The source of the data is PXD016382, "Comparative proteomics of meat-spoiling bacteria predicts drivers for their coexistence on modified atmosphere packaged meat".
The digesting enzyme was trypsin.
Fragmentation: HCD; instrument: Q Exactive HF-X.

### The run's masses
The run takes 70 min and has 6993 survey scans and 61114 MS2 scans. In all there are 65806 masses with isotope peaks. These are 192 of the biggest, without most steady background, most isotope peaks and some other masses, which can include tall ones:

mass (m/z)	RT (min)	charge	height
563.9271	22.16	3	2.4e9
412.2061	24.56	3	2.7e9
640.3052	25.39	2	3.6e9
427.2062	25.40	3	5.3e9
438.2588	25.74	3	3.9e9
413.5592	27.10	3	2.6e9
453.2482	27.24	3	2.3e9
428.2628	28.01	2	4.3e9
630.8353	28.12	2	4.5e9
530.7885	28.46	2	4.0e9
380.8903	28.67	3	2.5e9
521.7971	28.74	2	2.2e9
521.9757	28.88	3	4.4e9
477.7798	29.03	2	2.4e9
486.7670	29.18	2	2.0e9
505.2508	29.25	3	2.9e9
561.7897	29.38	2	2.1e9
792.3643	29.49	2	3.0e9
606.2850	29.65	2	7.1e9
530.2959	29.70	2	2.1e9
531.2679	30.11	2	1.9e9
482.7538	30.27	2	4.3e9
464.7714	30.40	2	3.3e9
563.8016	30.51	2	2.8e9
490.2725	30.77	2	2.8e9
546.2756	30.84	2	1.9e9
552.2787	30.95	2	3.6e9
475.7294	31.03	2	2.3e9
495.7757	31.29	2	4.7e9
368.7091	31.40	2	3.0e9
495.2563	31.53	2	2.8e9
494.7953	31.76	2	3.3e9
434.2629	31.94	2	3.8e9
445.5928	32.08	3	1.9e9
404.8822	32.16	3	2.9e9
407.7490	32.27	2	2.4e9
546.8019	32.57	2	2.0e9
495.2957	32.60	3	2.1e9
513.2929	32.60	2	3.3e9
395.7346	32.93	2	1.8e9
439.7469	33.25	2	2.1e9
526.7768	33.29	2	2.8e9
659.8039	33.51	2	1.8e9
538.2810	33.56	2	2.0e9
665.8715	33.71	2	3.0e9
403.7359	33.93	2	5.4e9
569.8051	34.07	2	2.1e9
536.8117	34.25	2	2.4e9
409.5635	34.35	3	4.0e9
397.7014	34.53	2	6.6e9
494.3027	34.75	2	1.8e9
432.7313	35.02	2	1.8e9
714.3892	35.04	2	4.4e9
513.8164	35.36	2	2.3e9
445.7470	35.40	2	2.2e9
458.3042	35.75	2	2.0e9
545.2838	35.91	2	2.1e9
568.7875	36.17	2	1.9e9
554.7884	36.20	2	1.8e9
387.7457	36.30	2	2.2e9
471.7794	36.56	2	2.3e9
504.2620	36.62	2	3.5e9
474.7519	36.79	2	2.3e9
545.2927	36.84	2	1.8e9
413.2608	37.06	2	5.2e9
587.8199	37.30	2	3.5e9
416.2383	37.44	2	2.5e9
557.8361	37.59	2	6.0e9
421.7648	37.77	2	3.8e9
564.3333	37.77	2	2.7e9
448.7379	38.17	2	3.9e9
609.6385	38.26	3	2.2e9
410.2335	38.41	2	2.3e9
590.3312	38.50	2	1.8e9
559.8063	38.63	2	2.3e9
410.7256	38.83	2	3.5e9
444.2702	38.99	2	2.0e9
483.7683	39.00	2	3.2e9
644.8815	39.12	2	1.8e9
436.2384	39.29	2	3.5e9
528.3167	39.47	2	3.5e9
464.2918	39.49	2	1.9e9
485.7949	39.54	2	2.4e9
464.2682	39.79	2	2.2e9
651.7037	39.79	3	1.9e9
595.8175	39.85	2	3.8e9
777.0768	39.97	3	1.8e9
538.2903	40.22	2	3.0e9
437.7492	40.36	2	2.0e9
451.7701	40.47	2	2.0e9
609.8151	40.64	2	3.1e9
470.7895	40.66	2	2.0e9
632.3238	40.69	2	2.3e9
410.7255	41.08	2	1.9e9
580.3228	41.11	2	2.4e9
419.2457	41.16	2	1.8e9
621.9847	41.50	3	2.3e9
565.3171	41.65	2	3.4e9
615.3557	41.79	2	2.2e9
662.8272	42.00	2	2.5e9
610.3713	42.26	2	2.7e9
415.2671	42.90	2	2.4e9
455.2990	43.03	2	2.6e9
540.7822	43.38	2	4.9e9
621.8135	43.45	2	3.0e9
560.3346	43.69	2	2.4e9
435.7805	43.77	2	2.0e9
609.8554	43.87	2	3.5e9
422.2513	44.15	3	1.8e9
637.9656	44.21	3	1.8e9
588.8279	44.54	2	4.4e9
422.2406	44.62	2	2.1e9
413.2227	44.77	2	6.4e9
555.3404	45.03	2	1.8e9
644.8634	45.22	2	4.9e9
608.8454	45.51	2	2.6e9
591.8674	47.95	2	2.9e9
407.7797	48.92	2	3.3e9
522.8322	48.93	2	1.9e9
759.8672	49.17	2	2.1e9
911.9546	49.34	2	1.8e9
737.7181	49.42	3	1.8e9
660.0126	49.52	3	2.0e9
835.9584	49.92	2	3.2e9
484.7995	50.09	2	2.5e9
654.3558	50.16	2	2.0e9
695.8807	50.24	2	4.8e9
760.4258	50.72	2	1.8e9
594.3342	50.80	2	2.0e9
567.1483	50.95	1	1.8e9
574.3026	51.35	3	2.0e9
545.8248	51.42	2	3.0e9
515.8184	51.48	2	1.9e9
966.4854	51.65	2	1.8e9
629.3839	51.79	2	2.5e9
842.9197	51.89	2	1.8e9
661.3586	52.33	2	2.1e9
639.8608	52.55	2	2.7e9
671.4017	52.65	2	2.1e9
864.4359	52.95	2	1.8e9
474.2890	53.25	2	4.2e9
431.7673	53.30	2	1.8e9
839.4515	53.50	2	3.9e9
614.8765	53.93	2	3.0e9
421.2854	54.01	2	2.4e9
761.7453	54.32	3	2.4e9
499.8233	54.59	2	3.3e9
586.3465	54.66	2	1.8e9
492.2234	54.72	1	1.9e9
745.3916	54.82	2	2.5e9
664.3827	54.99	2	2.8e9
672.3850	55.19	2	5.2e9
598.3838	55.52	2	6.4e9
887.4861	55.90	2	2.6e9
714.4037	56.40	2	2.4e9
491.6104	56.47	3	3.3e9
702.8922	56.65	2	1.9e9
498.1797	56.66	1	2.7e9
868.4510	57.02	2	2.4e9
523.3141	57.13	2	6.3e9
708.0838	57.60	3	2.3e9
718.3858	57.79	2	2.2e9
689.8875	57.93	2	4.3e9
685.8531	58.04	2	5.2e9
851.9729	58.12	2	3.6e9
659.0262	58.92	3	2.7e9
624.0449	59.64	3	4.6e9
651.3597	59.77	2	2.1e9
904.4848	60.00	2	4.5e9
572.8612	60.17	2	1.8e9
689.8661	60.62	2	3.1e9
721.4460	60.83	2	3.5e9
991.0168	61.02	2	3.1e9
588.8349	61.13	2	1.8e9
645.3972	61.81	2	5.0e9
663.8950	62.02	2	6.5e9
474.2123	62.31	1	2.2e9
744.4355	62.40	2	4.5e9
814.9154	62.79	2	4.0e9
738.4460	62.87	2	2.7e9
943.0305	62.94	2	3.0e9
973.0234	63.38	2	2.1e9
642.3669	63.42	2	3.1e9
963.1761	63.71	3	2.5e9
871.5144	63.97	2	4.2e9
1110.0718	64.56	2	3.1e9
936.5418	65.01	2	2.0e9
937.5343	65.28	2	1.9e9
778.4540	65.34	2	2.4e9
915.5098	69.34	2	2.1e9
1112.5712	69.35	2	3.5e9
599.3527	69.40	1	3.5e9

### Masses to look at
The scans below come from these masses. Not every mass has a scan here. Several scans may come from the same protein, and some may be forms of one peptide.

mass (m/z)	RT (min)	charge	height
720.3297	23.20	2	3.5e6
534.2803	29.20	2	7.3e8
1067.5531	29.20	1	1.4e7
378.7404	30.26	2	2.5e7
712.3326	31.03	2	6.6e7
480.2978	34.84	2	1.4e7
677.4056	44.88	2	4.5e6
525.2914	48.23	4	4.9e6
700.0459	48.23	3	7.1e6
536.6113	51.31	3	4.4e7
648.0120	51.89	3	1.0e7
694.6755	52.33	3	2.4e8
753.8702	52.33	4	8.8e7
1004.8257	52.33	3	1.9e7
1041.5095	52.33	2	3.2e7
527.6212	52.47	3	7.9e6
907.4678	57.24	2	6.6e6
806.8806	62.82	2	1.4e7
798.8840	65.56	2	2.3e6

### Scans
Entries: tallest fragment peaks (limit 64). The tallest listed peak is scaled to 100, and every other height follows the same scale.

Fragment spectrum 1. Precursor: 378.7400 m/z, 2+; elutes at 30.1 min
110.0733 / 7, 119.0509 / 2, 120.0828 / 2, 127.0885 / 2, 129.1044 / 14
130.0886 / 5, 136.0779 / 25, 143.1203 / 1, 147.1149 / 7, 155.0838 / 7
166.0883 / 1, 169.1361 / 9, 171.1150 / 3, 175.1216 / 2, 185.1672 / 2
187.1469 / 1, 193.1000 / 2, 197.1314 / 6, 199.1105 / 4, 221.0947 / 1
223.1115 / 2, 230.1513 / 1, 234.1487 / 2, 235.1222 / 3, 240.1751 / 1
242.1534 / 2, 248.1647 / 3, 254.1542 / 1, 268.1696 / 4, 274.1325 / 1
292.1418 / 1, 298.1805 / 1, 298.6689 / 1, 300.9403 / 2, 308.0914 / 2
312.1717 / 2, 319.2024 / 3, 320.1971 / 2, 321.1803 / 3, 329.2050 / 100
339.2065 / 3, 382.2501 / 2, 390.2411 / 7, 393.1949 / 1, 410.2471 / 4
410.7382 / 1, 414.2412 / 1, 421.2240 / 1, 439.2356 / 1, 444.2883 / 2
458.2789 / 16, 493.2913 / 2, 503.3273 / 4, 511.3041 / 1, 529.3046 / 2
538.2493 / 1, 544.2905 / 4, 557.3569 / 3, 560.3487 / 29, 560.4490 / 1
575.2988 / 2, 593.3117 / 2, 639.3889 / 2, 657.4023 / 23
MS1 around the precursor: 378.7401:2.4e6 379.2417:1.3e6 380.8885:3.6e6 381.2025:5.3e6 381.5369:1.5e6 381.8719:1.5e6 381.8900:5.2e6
Proposed sequence: VPGIAATK
Match confidence: 0.99
Annotated peaks: 127.0885 (internal PG-28), 129.1044 (y1-18), 130.0886 (y1-17), 143.1203 (internal GI-28), 147.1149 (y1), 155.0838 (internal PG), 169.1361 (a2), 171.1150 (internal GI), 197.1314 (b2), 230.1513 (y2-18), 242.1534 (internal GIA), 248.1647 (y2), 254.1542 (b3), 268.1696 (internal PGI), 319.2024 (y3), 320.1971 (y7-18(2+)), 329.2050 (y7(2+)), 339.2065 (internal PGIA), 390.2411 (y4), 410.2471 (internal PGIAA), 503.3273 (y5), 560.3487 (y6), 639.3889 (y7-18), 657.4023 (y7)

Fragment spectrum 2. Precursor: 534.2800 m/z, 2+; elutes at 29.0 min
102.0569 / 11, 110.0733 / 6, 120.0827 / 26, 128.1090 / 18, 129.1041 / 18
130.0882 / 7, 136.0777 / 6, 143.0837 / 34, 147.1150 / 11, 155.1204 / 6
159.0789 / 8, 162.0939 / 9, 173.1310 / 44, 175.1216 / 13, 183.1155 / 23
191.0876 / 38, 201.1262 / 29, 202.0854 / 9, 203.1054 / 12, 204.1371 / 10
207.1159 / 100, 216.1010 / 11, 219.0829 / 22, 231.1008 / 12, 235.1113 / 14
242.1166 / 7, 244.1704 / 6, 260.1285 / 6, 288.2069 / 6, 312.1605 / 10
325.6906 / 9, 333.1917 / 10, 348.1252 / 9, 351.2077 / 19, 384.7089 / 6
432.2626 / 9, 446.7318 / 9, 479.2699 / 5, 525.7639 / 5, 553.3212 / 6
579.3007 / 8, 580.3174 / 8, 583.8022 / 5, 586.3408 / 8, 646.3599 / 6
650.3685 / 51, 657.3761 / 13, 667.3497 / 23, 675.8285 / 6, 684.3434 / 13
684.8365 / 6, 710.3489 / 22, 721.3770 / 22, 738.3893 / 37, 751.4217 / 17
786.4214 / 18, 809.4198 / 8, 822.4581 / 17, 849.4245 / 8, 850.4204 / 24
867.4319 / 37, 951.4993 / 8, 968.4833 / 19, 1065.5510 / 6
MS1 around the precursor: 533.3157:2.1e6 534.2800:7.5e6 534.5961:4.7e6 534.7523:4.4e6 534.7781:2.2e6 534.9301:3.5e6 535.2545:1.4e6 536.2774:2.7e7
Proposed sequence: VTEASTQFGK
Match confidence: 0.99
Annotated peaks: 102.0569 (imm. E), 120.0827 (imm. F), 129.1041 (y1-18), 130.0882 (y1-17), 147.1150 (y1), 173.1310 (a2), 183.1155 (b2-18), 201.1262 (b2), 204.1371 (y2), 242.1166 (internal AST-18), 260.1285 (internal AST), 312.1605 (b3-18), 351.2077 (y3), 479.2699 (y4), 525.7639 (p-17(2+)), 580.3174 (y5), 667.3497 (y6), 738.3893 (y7), 849.4245 (y8-18), 867.4319 (y8), 968.4833 (y9)
Likely co-fragmented peptide: SFSNTNEATPYSKR, charge 3, m/z 534.60; its peaks: 175.1216 (y1), 235.1113 (b2), 553.3212 (y4), 650.3685 (y5), 751.4217 (y6), 822.4581 (y7), 951.4993 (y8), 1065.5510 (y9)

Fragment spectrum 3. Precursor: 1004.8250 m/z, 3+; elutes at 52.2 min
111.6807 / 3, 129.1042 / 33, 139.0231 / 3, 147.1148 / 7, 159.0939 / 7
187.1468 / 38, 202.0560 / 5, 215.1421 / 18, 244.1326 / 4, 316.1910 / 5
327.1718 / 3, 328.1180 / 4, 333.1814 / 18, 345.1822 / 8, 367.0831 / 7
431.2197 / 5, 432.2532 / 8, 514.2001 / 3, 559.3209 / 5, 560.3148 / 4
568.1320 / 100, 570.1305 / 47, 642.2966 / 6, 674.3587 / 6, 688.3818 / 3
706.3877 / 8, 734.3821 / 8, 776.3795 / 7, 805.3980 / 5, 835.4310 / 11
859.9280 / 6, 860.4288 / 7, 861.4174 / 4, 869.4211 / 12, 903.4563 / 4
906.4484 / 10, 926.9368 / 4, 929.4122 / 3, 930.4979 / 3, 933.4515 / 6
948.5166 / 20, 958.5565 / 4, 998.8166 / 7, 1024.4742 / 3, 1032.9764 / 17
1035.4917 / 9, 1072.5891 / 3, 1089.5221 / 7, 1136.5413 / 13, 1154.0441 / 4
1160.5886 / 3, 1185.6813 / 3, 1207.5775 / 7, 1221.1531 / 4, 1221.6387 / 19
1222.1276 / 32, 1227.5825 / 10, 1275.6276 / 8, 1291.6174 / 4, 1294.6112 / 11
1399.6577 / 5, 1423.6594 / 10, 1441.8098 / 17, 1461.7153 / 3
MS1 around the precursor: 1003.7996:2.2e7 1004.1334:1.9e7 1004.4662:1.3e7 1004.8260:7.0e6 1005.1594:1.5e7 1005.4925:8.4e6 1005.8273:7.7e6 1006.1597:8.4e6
Proposed sequence: TITDKFELPDDWKESATETMNQVGEK
Match confidence: 0.99
Annotated peaks: 129.1042 (y1-18), 147.1148 (y1), 159.0939 (imm. W), 187.1468 (a2), 215.1421 (b2), 244.1326 (internal DK), 316.1910 (b3), 328.1180 (internal PDD), 333.1814 (y3), 345.1822 (b6-17(2+)), 431.2197 (b4), 432.2532 (y4), 514.2001 (internal PDDW), 559.3209 (b5), 560.3148 (y5), 642.2966 (internal PDDWK), 674.3587 (y6), 688.3818 (b6-18), 706.3877 (b6), 776.3795 (y14(2+)), 805.3980 (y7), 835.4310 (b7), 859.9280 (b14(2+)), 860.4288 (b14(2+)+i), 869.4211 (y15(2+)), 906.4484 (y8), 926.9368 (y16(2+)), 930.4979 (b8-18), 933.4515 (y24(3+)), 948.5166 (b8), 998.8166 (p-18(3+)), 1032.9764 (y18(2+)), 1035.4917 (y9), 1089.5221 (y19(2+)), 1136.5413 (y10), 1154.0441 (y20(2+)), 1160.5886 (b10), 1207.5775 (y11), 1227.5825 (y21(2+)), 1275.6276 (b11), 1291.6174 (y22(2+)), 1294.6112 (y12), 1399.6577 (y24(2+)), 1423.6594 (y13), 1461.7153 (b12)

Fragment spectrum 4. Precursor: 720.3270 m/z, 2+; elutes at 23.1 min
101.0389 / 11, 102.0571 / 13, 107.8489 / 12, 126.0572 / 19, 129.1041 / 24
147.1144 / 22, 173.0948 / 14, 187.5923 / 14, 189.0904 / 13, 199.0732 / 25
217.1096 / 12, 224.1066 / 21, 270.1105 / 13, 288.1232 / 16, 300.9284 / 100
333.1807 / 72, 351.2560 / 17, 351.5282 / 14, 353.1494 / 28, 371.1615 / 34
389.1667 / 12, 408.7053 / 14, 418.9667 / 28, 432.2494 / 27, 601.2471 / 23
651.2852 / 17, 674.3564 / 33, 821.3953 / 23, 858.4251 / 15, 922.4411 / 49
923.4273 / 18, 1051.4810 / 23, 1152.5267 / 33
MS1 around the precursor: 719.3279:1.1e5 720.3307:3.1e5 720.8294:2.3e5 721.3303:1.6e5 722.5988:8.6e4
Compared with scan 3, the neutral mass is about 1572.81 Da lighter. Shared peaks include scan 3's y1, y3, y4 and y6.
Proposed sequence: ESATETM(+15.99)NQVGEK
Match confidence: 0.99
Annotated peaks: 102.0571 (a1), 129.1041 (y1-18), 147.1144 (y1), 173.0948 (internal AT), 189.0904 (a2), 199.0732 (b2-18), 270.1105 (b3-18), 288.1232 (b3), 333.1807 (y3), 371.1615 (b4-18), 389.1667 (b4), 432.2494 (y4), 601.2471 (b6-18), 674.3564 (y6), 821.3953 (y7), 922.4411 (y8), 1051.4810 (y9), 1152.5267 (y10)

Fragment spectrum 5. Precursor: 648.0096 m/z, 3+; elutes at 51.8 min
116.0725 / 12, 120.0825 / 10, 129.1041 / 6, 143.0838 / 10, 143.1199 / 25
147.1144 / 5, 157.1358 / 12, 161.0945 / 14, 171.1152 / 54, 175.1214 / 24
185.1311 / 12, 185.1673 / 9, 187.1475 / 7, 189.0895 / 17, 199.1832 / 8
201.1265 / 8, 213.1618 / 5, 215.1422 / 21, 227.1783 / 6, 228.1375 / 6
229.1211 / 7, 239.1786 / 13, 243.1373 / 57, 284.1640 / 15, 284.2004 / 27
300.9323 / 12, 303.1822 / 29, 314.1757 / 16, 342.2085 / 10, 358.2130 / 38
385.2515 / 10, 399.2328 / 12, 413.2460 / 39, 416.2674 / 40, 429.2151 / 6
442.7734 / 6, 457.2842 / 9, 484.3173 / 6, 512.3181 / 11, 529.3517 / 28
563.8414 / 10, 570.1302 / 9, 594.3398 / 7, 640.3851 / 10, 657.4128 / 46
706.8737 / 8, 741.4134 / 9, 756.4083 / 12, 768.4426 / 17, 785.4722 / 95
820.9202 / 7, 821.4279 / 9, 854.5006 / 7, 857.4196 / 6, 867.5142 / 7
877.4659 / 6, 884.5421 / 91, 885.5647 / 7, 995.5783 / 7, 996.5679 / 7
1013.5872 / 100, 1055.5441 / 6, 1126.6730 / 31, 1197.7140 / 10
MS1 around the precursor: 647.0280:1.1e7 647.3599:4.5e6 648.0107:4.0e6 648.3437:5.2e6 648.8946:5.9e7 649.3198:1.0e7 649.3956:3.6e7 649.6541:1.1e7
Proposed sequence: STIEVNDESLLFHVPNK
Match confidence: 0.90
Annotated peaks: 120.0825 (imm. F), 129.1041 (y1-18), 147.1144 (y1), 161.0945 (a2), 189.0895 (b2), 284.1640 (b3-18), 358.2130 (y3), 457.2842 (y4), 594.3398 (y5), 706.8737 (y12(2+)), 741.4134 (y6), 756.4083 (y13(2+)), 820.9202 (y14(2+)), 821.4279 (y14(2+)+i), 854.5006 (y7), 877.4659 (y15(2+))
Likely co-fragmented peptide: VAIEVQQILQR, charge 2, m/z 648.90; its peaks: 171.1152 (b2), 175.1214 (y1), 284.2004 (b3), 303.1822 (y2), 413.2460 (b4), 416.2674 (y3), 512.3181 (b5), 529.3517 (y4), 657.4128 (y5), 785.4722 (y6), 884.5421 (y7), 1013.5872 (y8), 1126.6730 (y9), 1197.7140 (y10)

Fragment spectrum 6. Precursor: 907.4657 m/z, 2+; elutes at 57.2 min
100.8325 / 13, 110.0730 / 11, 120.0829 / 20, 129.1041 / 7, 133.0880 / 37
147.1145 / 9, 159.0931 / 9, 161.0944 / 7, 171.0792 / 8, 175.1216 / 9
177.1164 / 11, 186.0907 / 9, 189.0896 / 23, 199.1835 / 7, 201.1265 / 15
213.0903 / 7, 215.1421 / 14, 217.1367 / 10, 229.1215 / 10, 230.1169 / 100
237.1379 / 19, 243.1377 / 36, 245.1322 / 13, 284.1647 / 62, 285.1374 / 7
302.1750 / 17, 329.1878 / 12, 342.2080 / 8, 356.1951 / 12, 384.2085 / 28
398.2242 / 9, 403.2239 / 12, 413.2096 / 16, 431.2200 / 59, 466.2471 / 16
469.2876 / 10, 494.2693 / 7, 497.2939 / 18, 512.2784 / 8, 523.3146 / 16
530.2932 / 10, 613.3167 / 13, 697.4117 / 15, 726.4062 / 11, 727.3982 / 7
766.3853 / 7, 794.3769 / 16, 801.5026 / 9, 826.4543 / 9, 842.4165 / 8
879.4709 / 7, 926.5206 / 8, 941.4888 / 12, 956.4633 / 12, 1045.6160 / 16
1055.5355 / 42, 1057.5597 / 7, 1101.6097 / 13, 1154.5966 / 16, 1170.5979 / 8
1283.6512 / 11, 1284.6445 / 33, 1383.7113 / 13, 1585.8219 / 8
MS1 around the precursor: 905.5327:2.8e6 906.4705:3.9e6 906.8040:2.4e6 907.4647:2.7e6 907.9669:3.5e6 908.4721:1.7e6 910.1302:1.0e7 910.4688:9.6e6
Relative to scan 5, the neutral mass is about 128.09 Da lighter. Shared peaks include that scan's b2. Moved by the same mass: scan 5's y3 to 230.1169 (y2 here), y4 to 329.1878 (y3 here), y5 to 466.2471 (y4 here), y6 to 613.3167 (y5 here), y7 to 726.4062 (y6 here).
Proposed sequence: STIEVNDESLLFHVPN
Match confidence: 0.99
Annotated peaks: 110.0730 (imm. H), 120.0829 (imm. F), 161.0944 (a2), 171.0792 (b2-18), 189.0896 (b2), 201.1265 (internal SL), 213.0903 (y2-17), 215.1421 (internal TI), 229.1215 (internal EV), 230.1169 (y2), 237.1379 (internal HV), 243.1377 (internal IE), 284.1647 (b3-18), 285.1374 (internal FH), 302.1750 (b3), 329.1878 (y3), 342.2080 (internal IEV), 384.2085 (internal FHV), 398.2242 (internal LFH), 403.2239 (a4), 413.2096 (b4-18), 431.2200 (b4), 466.2471 (y4), 497.2939 (internal LFHV), 512.2784 (b5-18), 530.2932 (b5), 613.3167 (y5), 726.4062 (y6), 926.5206 (y8), 1170.5979 (y10), 1284.6445 (y11), 1383.7113 (y12)

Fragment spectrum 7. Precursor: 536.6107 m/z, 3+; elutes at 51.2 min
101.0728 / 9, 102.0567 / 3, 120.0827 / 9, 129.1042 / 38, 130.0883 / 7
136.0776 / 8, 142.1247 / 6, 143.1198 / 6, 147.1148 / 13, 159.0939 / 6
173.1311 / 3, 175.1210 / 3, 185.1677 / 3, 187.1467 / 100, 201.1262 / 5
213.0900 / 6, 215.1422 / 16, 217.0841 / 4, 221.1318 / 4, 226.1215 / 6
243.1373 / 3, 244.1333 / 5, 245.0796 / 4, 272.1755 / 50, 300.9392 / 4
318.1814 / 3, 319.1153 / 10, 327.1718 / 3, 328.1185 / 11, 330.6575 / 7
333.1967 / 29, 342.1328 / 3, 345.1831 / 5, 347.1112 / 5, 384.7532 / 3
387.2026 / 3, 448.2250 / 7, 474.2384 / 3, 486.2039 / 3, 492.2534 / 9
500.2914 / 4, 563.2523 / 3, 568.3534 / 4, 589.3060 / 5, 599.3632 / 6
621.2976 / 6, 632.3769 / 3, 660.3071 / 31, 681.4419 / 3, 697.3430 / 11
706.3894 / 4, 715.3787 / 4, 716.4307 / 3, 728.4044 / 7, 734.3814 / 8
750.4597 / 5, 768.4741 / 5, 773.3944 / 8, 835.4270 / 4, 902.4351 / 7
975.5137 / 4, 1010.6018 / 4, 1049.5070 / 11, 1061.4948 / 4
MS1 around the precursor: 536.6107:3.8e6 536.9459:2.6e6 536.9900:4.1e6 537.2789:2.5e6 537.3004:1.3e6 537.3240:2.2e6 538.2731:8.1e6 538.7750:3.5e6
Against scan 3, the neutral mass is about 1404.64 Da lighter. Shared peaks include that scan's b2, b6, b7 and y1. Shifted by that mass, divided by the ion's charge: scan 3's y18(2+) to 330.6575 (y5(2+) here), y19(2+) to 387.2026 (y6(2+) here), y22(2+) to 589.3060 (y9(2+) here), y24(2+) to 697.3430 (y11(2+) here).
Proposed sequence: TITDKFELPDDWK
Match confidence: 0.99
Annotated peaks: 102.0567 (imm. E), 120.0827 (imm. F), 129.1042 (y1-18), 130.0883 (y1-17), 147.1148 (y1), 159.0939 (imm. W), 187.1467 (a2), 213.0900 (internal PD), 215.1422 (b2), 217.0841 (internal TD), 243.1373 (internal EL), 244.1333 (internal DK), 328.1185 (internal PDD), 330.6575 (y5(2+)), 333.1967 (y2), 345.1831 (b6-17(2+)), 387.2026 (y6(2+)), 448.2250 (y3), 492.2534 (internal TDKF), 563.2523 (y4), 589.3060 (y9(2+)), 660.3071 (y5), 697.3430 (y11(2+)), 706.3894 (b6), 773.3944 (y6), 835.4270 (b7), 902.4351 (y7), 1049.5070 (y8)

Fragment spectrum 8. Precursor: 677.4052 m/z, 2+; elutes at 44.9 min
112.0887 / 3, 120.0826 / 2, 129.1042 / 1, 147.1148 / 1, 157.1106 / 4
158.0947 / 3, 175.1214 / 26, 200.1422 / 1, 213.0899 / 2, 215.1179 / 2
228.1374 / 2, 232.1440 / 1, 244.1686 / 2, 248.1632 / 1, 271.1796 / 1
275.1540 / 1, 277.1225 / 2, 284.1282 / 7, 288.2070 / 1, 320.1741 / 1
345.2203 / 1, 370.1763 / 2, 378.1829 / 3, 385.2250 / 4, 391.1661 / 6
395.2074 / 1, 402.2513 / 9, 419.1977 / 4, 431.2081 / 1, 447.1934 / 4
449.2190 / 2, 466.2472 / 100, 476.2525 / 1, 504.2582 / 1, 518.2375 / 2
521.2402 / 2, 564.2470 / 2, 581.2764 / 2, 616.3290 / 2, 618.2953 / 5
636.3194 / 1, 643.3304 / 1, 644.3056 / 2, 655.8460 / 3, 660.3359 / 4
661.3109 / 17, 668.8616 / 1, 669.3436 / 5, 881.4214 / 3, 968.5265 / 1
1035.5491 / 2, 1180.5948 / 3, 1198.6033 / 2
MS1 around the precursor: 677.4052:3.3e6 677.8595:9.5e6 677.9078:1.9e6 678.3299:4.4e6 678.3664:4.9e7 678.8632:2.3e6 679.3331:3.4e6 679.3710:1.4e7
Proposed sequence: DVNIRVPGIAATK
Match confidence: 0.35
Annotated peaks: 147.1148 (y1), 248.1632 (y2)

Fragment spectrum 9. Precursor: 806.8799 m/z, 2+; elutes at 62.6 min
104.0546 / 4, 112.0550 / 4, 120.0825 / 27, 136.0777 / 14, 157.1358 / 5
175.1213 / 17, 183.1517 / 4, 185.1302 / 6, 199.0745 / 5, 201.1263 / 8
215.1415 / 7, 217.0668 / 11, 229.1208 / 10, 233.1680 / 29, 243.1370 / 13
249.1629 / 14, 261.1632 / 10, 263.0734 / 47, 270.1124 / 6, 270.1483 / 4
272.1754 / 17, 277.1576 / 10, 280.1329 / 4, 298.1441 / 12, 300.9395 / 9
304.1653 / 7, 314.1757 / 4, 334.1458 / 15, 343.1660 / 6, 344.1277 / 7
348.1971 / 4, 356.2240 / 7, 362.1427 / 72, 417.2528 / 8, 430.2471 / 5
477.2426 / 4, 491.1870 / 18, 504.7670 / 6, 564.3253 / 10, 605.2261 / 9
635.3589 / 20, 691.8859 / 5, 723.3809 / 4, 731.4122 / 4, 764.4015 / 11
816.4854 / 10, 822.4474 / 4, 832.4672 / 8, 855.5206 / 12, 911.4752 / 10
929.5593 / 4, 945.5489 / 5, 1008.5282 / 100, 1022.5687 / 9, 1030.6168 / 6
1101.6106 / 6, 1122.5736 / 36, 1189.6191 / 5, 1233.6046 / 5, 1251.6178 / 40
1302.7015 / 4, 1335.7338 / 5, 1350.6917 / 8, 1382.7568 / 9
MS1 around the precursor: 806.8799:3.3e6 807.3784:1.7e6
Proposed sequence: M(+15.99)DVENPFEAFLER
Match confidence: 0.99
Annotated peaks: 104.0546 (imm. M), 120.0825 (imm. F), 175.1213 (y1), 199.0745 (b2-64), 201.1263 (internal VE-28), 215.1415 (internal LE-28), 229.1208 (internal VE), 233.1680 (internal FL-28), 243.1370 (internal LE), 261.1632 (internal FL), 263.0734 (b2), 298.1441 (b3-64), 304.1653 (y2), 334.1458 (a3), 343.1660 (internal VEN), 362.1427 (b3), 417.2528 (y3), 491.1870 (b4), 504.7670 (y8(2+)), 564.3253 (y4), 605.2261 (b5), 635.3589 (y5), 764.4015 (y6), 911.4752 (y7), 1008.5282 (y8), 1122.5736 (y9), 1233.6046 (y10-18), 1251.6178 (y10), 1350.6917 (y11)

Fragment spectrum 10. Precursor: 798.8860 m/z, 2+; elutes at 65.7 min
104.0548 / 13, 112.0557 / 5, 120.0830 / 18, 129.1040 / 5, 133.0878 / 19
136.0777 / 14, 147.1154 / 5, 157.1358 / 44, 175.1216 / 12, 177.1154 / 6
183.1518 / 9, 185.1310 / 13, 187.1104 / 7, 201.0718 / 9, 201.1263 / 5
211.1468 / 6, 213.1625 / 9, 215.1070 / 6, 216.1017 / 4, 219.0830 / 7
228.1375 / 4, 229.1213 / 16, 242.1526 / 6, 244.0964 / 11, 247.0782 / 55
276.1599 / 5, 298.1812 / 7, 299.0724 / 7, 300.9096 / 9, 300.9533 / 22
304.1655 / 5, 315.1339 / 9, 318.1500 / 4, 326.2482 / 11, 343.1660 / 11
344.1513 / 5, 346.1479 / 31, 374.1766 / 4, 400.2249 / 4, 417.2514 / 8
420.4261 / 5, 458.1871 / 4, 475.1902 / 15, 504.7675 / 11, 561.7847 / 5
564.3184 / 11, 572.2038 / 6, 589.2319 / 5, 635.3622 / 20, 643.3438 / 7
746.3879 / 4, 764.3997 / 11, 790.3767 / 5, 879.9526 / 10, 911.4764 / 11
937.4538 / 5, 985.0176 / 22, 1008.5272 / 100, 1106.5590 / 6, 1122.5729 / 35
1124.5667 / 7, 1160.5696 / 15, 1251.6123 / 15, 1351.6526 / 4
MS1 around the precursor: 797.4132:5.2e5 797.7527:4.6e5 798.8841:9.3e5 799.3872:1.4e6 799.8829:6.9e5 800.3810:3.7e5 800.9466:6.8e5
Against scan 9, the neutral mass is about 15.99 Da lighter. Shared peaks include that scan's y4, y5, y6, y7, y8, y8(2+), y9 and y10. Moved by the same mass: that scan's b2 to 247.0782, b3 to 346.1479, b4 to 475.1902, b5 to 589.2319.
Proposed sequence: MDVENPFEAFLER
Match confidence: 0.99
Annotated peaks: 104.0548 (imm. M), 120.0830 (imm. F), 175.1216 (y1), 187.1104 (internal DV-28), 201.1263 (internal VE-28), 215.1070 (internal DV), 216.1017 (internal EN-28), 219.0830 (a2), 229.1213 (internal VE), 244.0964 (internal EN), 247.0782 (b2), 304.1655 (y2), 318.1500 (a3), 343.1660 (internal VEN), 344.1513 (internal DVE), 346.1479 (b3), 374.1766 (internal PFE), 400.2249 (y3-17), 417.2514 (y3), 475.1902 (b4), 504.7675 (y8(2+)), 561.7847 (y9(2+)), 564.3184 (y4), 572.2038 (b5-17), 589.2319 (b5), 635.3622 (y5), 746.3879 (y6-18), 764.3997 (y6), 790.3767 (p-17(2+)), 911.4764 (y7), 1008.5272 (y8), 1122.5729 (y9), 1251.6123 (y10)

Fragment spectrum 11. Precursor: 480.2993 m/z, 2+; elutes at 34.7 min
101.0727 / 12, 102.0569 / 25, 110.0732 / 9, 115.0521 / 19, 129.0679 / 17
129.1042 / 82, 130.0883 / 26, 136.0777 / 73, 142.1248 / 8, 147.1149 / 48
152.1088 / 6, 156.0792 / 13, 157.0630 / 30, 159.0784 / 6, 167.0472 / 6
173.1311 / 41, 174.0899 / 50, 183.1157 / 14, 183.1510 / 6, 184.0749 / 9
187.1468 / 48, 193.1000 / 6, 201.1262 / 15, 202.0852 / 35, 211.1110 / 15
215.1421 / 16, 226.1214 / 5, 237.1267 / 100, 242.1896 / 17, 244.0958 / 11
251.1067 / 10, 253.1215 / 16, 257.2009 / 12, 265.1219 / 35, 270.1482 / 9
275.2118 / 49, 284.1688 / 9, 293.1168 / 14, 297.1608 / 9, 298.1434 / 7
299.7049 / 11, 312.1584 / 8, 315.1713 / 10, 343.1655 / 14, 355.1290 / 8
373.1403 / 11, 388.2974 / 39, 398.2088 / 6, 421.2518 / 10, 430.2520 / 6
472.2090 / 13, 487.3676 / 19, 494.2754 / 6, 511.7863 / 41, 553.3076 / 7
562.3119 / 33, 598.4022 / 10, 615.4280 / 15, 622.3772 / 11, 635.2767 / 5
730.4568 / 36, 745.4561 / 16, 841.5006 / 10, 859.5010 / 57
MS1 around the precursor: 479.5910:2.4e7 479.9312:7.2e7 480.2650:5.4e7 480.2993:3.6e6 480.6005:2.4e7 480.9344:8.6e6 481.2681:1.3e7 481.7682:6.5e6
Proposed sequence: TILEDKLK
Match confidence: 0.60
Annotated peaks: 130.0883 (y1-17), 147.1149 (y1), 187.1468 (a2), 215.1421 (b2), 388.2974 (y3), 421.2518 (y7-17(2+)), 745.4561 (y6), 841.5006 (y7-17)

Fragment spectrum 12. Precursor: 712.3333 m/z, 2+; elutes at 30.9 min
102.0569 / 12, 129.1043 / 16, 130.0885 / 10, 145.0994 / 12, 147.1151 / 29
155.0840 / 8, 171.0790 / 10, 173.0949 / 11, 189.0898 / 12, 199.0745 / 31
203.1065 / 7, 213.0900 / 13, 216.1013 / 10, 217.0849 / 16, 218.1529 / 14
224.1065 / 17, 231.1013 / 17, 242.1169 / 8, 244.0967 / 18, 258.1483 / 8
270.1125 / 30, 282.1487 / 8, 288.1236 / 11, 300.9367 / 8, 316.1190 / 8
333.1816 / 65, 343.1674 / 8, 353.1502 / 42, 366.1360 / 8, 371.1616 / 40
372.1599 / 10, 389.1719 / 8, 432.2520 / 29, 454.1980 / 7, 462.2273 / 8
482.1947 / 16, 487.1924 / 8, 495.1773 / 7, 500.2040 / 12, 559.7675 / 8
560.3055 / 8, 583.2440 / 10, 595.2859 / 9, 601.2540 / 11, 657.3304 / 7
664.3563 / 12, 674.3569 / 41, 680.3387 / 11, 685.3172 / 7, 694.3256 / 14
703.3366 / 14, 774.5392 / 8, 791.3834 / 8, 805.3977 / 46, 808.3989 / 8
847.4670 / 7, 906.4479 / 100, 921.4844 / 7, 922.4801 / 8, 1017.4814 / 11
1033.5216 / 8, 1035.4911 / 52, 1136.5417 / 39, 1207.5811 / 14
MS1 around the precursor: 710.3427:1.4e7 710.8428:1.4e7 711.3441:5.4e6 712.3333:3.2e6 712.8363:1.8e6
Compared with scan 4, this peptide measures about 15.99 Da lighter. The peaks in common include scan 4's b3, b4, y1, y3, y4 and y6. Moved by the same mass: that scan's y7 to 805.3977, y8 to 906.4479, y9 to 1035.4911, y10 to 1136.5417.
Proposed sequence: ESATETMNQVGEK
Match confidence: 0.99
Annotated peaks: 102.0569 (a1), 129.1043 (y1-18), 130.0885 (y1-17), 145.0994 (internal AT-28), 147.1151 (y1), 155.0840 (internal AT-18), 173.0949 (internal AT), 189.0898 (a2), 199.0745 (b2-18), 203.1065 (internal TE-28), 213.0900 (internal TE-18), 217.0849 (b2), 231.1013 (internal TE), 258.1483 (y2-18), 270.1125 (b3-18), 288.1236 (b3), 333.1816 (y3), 371.1616 (b4-18), 389.1719 (b4), 432.2520 (y4), 500.2040 (b5-18), 559.7675 (y10-18(2+)), 595.2859 (y11-18(2+)), 601.2540 (b6-18), 657.3304 (y6-17), 674.3569 (y6), 805.3977 (y7), 906.4479 (y8), 1017.4814 (y9-18), 1035.4911 (y9), 1136.5417 (y10), 1207.5811 (y11)

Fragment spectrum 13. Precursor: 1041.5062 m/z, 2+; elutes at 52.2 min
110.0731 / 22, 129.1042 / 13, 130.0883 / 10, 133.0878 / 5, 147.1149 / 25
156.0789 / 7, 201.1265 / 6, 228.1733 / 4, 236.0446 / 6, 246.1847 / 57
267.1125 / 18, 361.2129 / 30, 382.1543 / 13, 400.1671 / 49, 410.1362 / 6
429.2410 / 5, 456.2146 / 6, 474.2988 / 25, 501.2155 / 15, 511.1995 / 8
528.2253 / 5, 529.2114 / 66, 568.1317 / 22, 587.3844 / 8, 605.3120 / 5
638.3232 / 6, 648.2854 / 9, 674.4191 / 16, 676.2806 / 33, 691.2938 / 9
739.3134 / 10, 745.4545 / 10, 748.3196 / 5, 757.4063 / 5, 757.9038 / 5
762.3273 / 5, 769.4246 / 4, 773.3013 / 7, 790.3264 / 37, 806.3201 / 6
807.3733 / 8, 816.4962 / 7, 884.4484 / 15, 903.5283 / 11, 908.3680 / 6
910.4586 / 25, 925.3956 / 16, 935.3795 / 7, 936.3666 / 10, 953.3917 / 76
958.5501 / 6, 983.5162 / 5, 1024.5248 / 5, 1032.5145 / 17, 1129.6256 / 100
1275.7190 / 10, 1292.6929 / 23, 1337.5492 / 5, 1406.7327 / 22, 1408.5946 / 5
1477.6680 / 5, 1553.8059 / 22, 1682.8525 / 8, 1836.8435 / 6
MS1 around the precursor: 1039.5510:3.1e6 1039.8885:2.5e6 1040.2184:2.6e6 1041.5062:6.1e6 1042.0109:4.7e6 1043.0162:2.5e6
Proposed sequence: FDHEFNYPESAASIIDVK
Match confidence: 0.99
Annotated peaks: 110.0731 (imm. H), 129.1042 (y1-18), 130.0883 (y1-17), 147.1149 (y1), 201.1265 (internal SI), 228.1733 (y2-18), 246.1847 (y2), 267.1125 (internal HE), 361.2129 (y3), 382.1543 (b3-18), 400.1671 (b3), 429.2410 (internal SIID), 456.2146 (internal PESAA), 474.2988 (y4), 501.2155 (a4), 511.1995 (b4-18), 528.2253 (internal HEFN), 529.2114 (b4), 587.3844 (y5), 648.2854 (a5), 674.4191 (y6), 676.2806 (b5), 739.3134 (b13-18(2+)), 745.4545 (y7), 748.3196 (b13(2+)), 762.3273 (a6), 773.3013 (b6-17), 790.3264 (b6), 816.4962 (y8), 903.5283 (y9), 910.4586 (y16(2+)), 925.3956 (a7), 935.3795 (b7-18), 936.3666 (b7-17), 953.3917 (b7), 1129.6256 (y11), 1292.6929 (y12), 1406.7327 (y13), 1408.5946 (b12), 1553.8059 (y14), 1682.8525 (y15), 1836.8435 (b16)

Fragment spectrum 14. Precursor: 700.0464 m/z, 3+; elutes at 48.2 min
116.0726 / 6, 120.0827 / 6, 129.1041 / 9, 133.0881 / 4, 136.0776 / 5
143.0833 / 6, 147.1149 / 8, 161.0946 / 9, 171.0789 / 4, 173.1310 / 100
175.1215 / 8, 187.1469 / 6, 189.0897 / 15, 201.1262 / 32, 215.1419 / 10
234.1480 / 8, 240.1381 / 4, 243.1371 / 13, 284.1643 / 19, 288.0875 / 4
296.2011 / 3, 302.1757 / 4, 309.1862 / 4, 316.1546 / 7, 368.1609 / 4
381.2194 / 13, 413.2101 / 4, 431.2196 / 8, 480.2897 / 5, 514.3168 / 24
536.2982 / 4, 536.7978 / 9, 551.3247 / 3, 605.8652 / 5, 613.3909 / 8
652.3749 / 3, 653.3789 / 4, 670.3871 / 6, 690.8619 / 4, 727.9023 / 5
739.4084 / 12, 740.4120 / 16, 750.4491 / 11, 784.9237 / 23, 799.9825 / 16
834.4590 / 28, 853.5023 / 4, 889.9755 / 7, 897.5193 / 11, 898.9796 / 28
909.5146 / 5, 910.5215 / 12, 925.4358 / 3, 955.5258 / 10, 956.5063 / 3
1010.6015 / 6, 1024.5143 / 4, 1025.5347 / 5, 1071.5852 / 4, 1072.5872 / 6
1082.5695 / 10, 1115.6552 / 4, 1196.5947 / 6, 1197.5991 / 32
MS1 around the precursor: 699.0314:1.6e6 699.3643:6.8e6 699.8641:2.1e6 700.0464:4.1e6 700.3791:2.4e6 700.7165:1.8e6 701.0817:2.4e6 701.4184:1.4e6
Relative to scan 5, this peptide measures about 156.11 Da heavier. Recurring here: that scan's b2. Shifted by that mass: that scan's y3 to 514.3168 (y4 here), y4 to 613.3909 (y5 here), y5 to 750.4491 (y6 here), y6 to 897.5193 (y7 here), y7 to 1010.6015 (y8 here).
Proposed sequence: STIEVNDESLLFHVPNKR
Match confidence: 0.99
Annotated peaks: 120.0827 (imm. F), 161.0946 (a2), 171.0789 (b2-18), 175.1215 (y1), 189.0897 (b2), 284.1643 (b3-18), 302.1757 (b3), 413.2101 (b4-18), 431.2196 (b4), 514.3168 (y4), 605.8652 (y10(2+)), 613.3909 (y5), 670.3871 (y11(2+)), 727.9023 (y12(2+)), 750.4491 (y6), 784.9237 (y13(2+)), 834.4590 (y14(2+)), 889.9755 (y15-18(2+)), 897.5193 (y7), 898.9796 (y15(2+)), 955.5258 (y16(2+)), 1010.6015 (y8)
Likely co-fragmented peptide: SIDGDGLSTAVFSK, charge 2, m/z 698.86; its peaks: 147.1149 (y1), 201.1262 (b2), 234.1480 (y2), 316.1546 (b3), 381.2194 (y3), 480.2897 (y4), 551.3247 (y5), 652.3749 (y6), 739.4084 (y7), 909.5146 (y9), 1196.5947 (y12)

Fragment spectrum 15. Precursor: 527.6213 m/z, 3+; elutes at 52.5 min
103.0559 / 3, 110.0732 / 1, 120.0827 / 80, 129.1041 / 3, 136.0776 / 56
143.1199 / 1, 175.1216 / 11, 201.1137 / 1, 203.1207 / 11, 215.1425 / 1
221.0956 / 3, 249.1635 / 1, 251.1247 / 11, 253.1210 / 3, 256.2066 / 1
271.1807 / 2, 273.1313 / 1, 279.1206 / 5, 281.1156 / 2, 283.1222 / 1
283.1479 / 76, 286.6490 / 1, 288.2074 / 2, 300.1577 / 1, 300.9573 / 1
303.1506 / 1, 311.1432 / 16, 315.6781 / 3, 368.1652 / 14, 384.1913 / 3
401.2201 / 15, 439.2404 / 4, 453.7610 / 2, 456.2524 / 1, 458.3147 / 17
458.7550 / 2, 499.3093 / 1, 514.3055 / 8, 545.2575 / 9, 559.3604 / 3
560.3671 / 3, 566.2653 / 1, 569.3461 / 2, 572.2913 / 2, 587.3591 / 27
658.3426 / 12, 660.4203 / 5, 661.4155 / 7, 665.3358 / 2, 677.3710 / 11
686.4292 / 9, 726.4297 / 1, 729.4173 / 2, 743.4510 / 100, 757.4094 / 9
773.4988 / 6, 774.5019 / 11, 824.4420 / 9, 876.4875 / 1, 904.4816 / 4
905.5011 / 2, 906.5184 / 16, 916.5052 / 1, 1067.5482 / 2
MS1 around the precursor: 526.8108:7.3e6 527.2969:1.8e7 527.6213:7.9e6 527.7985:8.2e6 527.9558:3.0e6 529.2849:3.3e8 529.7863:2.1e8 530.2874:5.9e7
Proposed sequence: IRC(+57.02)DLVFYLPER
Match confidence: 0.99
Annotated peaks: 120.0827 (imm. F), 136.0776 (imm. Y), 175.1216 (y1), 201.1137 (y3(2+)), 273.1313 (b4(2+)), 384.1913 (y3-17), 401.2201 (y3), 514.3055 (y4), 545.2575 (b4), 658.3426 (b5), 677.3710 (y5), 729.4173 (a6), 757.4094 (b6), 824.4420 (y6), 876.4875 (a7), 904.4816 (b7), 905.5011 (y7-18), 1067.5482 (b8)
Likely co-fragmented peptide: FYGVEGLIR, charge 2, m/z 527.30; its peaks: 288.2074 (y2), 311.1432 (b2), 368.1652 (b3), 458.3147 (y4), 587.3591 (y5), 686.4292 (y6), 743.4510 (y7), 906.5184 (y8)

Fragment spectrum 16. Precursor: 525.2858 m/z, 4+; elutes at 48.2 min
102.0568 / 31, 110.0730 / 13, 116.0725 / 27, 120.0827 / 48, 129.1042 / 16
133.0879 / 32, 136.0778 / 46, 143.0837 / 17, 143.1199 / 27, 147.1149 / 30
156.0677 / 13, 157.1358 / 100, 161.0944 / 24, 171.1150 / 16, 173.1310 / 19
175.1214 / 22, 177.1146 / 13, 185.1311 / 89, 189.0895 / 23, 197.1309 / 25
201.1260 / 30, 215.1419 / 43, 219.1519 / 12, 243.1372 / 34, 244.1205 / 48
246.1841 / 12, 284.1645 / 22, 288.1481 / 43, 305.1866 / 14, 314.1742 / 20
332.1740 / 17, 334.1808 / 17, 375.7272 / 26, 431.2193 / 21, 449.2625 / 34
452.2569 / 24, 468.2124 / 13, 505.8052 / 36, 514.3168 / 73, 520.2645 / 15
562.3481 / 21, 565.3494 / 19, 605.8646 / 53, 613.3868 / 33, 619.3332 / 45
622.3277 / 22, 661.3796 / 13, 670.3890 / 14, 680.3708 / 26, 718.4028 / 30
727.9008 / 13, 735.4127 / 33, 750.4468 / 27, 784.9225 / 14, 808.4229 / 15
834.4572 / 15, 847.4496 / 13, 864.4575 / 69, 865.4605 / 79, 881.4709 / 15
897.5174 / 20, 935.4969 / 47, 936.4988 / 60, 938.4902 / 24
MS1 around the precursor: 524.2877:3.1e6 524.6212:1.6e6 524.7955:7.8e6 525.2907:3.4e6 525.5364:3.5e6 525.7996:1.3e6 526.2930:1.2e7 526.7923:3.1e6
Same neutral mass as scan 14, in a different charge state and at about the same time. The peaks in common include scan 14's y5, y6, y7, y10(2+), y11(2+), y12(2+), y13(2+) and y14(2+).
Proposed sequence: STIEVNDESLLFHVPNKR
Match confidence: 0.99
Annotated peaks: 102.0568 (imm. E), 110.0730 (imm. H), 120.0827 (imm. F), 161.0944 (a2), 175.1214 (y1), 189.0895 (b2), 284.1645 (b3-18), 375.7272 (y6(2+)), 431.2193 (b4), 449.2625 (y7(2+)), 505.8052 (y8(2+)), 514.3168 (y4), 562.3481 (y9(2+)), 605.8646 (y10(2+)), 613.3868 (y5), 661.3796 (y11-18(2+)), 670.3890 (y11(2+)), 727.9008 (y12(2+)), 750.4468 (y6), 784.9225 (y13(2+)), 834.4572 (y14(2+)), 897.5174 (y7)
Likely co-fragmented peptide: LAELNDFVK, charge 2, m/z 524.80; its peaks: 147.1149 (y1), 185.1311 (b2), 246.1841 (y2), 314.1742 (b3), 622.3277 (y5), 735.4127 (y6), 864.4575 (y7), 935.4969 (y8)

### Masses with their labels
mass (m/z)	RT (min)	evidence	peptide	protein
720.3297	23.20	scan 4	ESATETM(+15.99)NQVGEK	Adhesin domain-containing protein (A0A7Z8G5Q1)
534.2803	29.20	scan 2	VTEASTQFGK	Adhesin domain-containing protein (A0A7Z8G5Q1)
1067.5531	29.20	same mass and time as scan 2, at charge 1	VTEASTQFGK	Adhesin domain-containing protein (A0A7Z8G5Q1)
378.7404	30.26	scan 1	VPGIAATK	Adhesin domain-containing protein (A0A7Z8G5Q1)
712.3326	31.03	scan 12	ESATETMNQVGEK	Adhesin domain-containing protein (A0A7Z8G5Q1)
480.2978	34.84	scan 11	TILEDKLK (uncertain)	Adhesin domain-containing protein (A0A7Z8G5Q1), if the peptide is right
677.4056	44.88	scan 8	DVNIRVPGIAATK (only a guess)	Adhesin domain-containing protein (A0A7Z8G5Q1), if the peptide is right
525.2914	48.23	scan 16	STIEVNDESLLFHVPNKR	Adhesin domain-containing protein (A0A7Z8G5Q1)
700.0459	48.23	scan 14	STIEVNDESLLFHVPNKR	Adhesin domain-containing protein (A0A7Z8G5Q1)
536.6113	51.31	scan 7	TITDKFELPDDWK	Adhesin domain-containing protein (A0A7Z8G5Q1)
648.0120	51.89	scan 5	STIEVNDESLLFHVPNK	Adhesin domain-containing protein (A0A7Z8G5Q1)
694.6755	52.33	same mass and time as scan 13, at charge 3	FDHEFNYPESAASIIDVK	Adhesin domain-containing protein (A0A7Z8G5Q1)
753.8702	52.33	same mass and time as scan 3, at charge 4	TITDKFELPDDWKESATETMNQVGEK	Adhesin domain-containing protein (A0A7Z8G5Q1)
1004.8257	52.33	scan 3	TITDKFELPDDWKESATETMNQVGEK	Adhesin domain-containing protein (A0A7Z8G5Q1)
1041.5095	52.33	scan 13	FDHEFNYPESAASIIDVK	Adhesin domain-containing protein (A0A7Z8G5Q1)
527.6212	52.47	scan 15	IRC(+57.02)DLVFYLPER	Adhesin domain-containing protein (A0A7Z8G5Q1)
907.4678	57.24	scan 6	STIEVNDESLLFHVPN	Adhesin domain-containing protein (A0A7Z8G5Q1)
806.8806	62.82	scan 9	M(+15.99)DVENPFEAFLER	Adhesin domain-containing protein (A0A7Z8G5Q1)
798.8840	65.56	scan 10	MDVENPFEAFLER	Adhesin domain-containing protein (A0A7Z8G5Q1)

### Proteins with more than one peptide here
- Scans 1, 2, 3, 4, 5, 6, 7, 9, 10, 12, 13, 14, 15 and 16: 11 peptides of Adhesin domain-containing protein (CKN69_00425, A0A7Z8G5Q1). These scans cover residues 190-225, 247-272 and 300-342 of its 523 residues. Scans 8 and 11 may belong here too.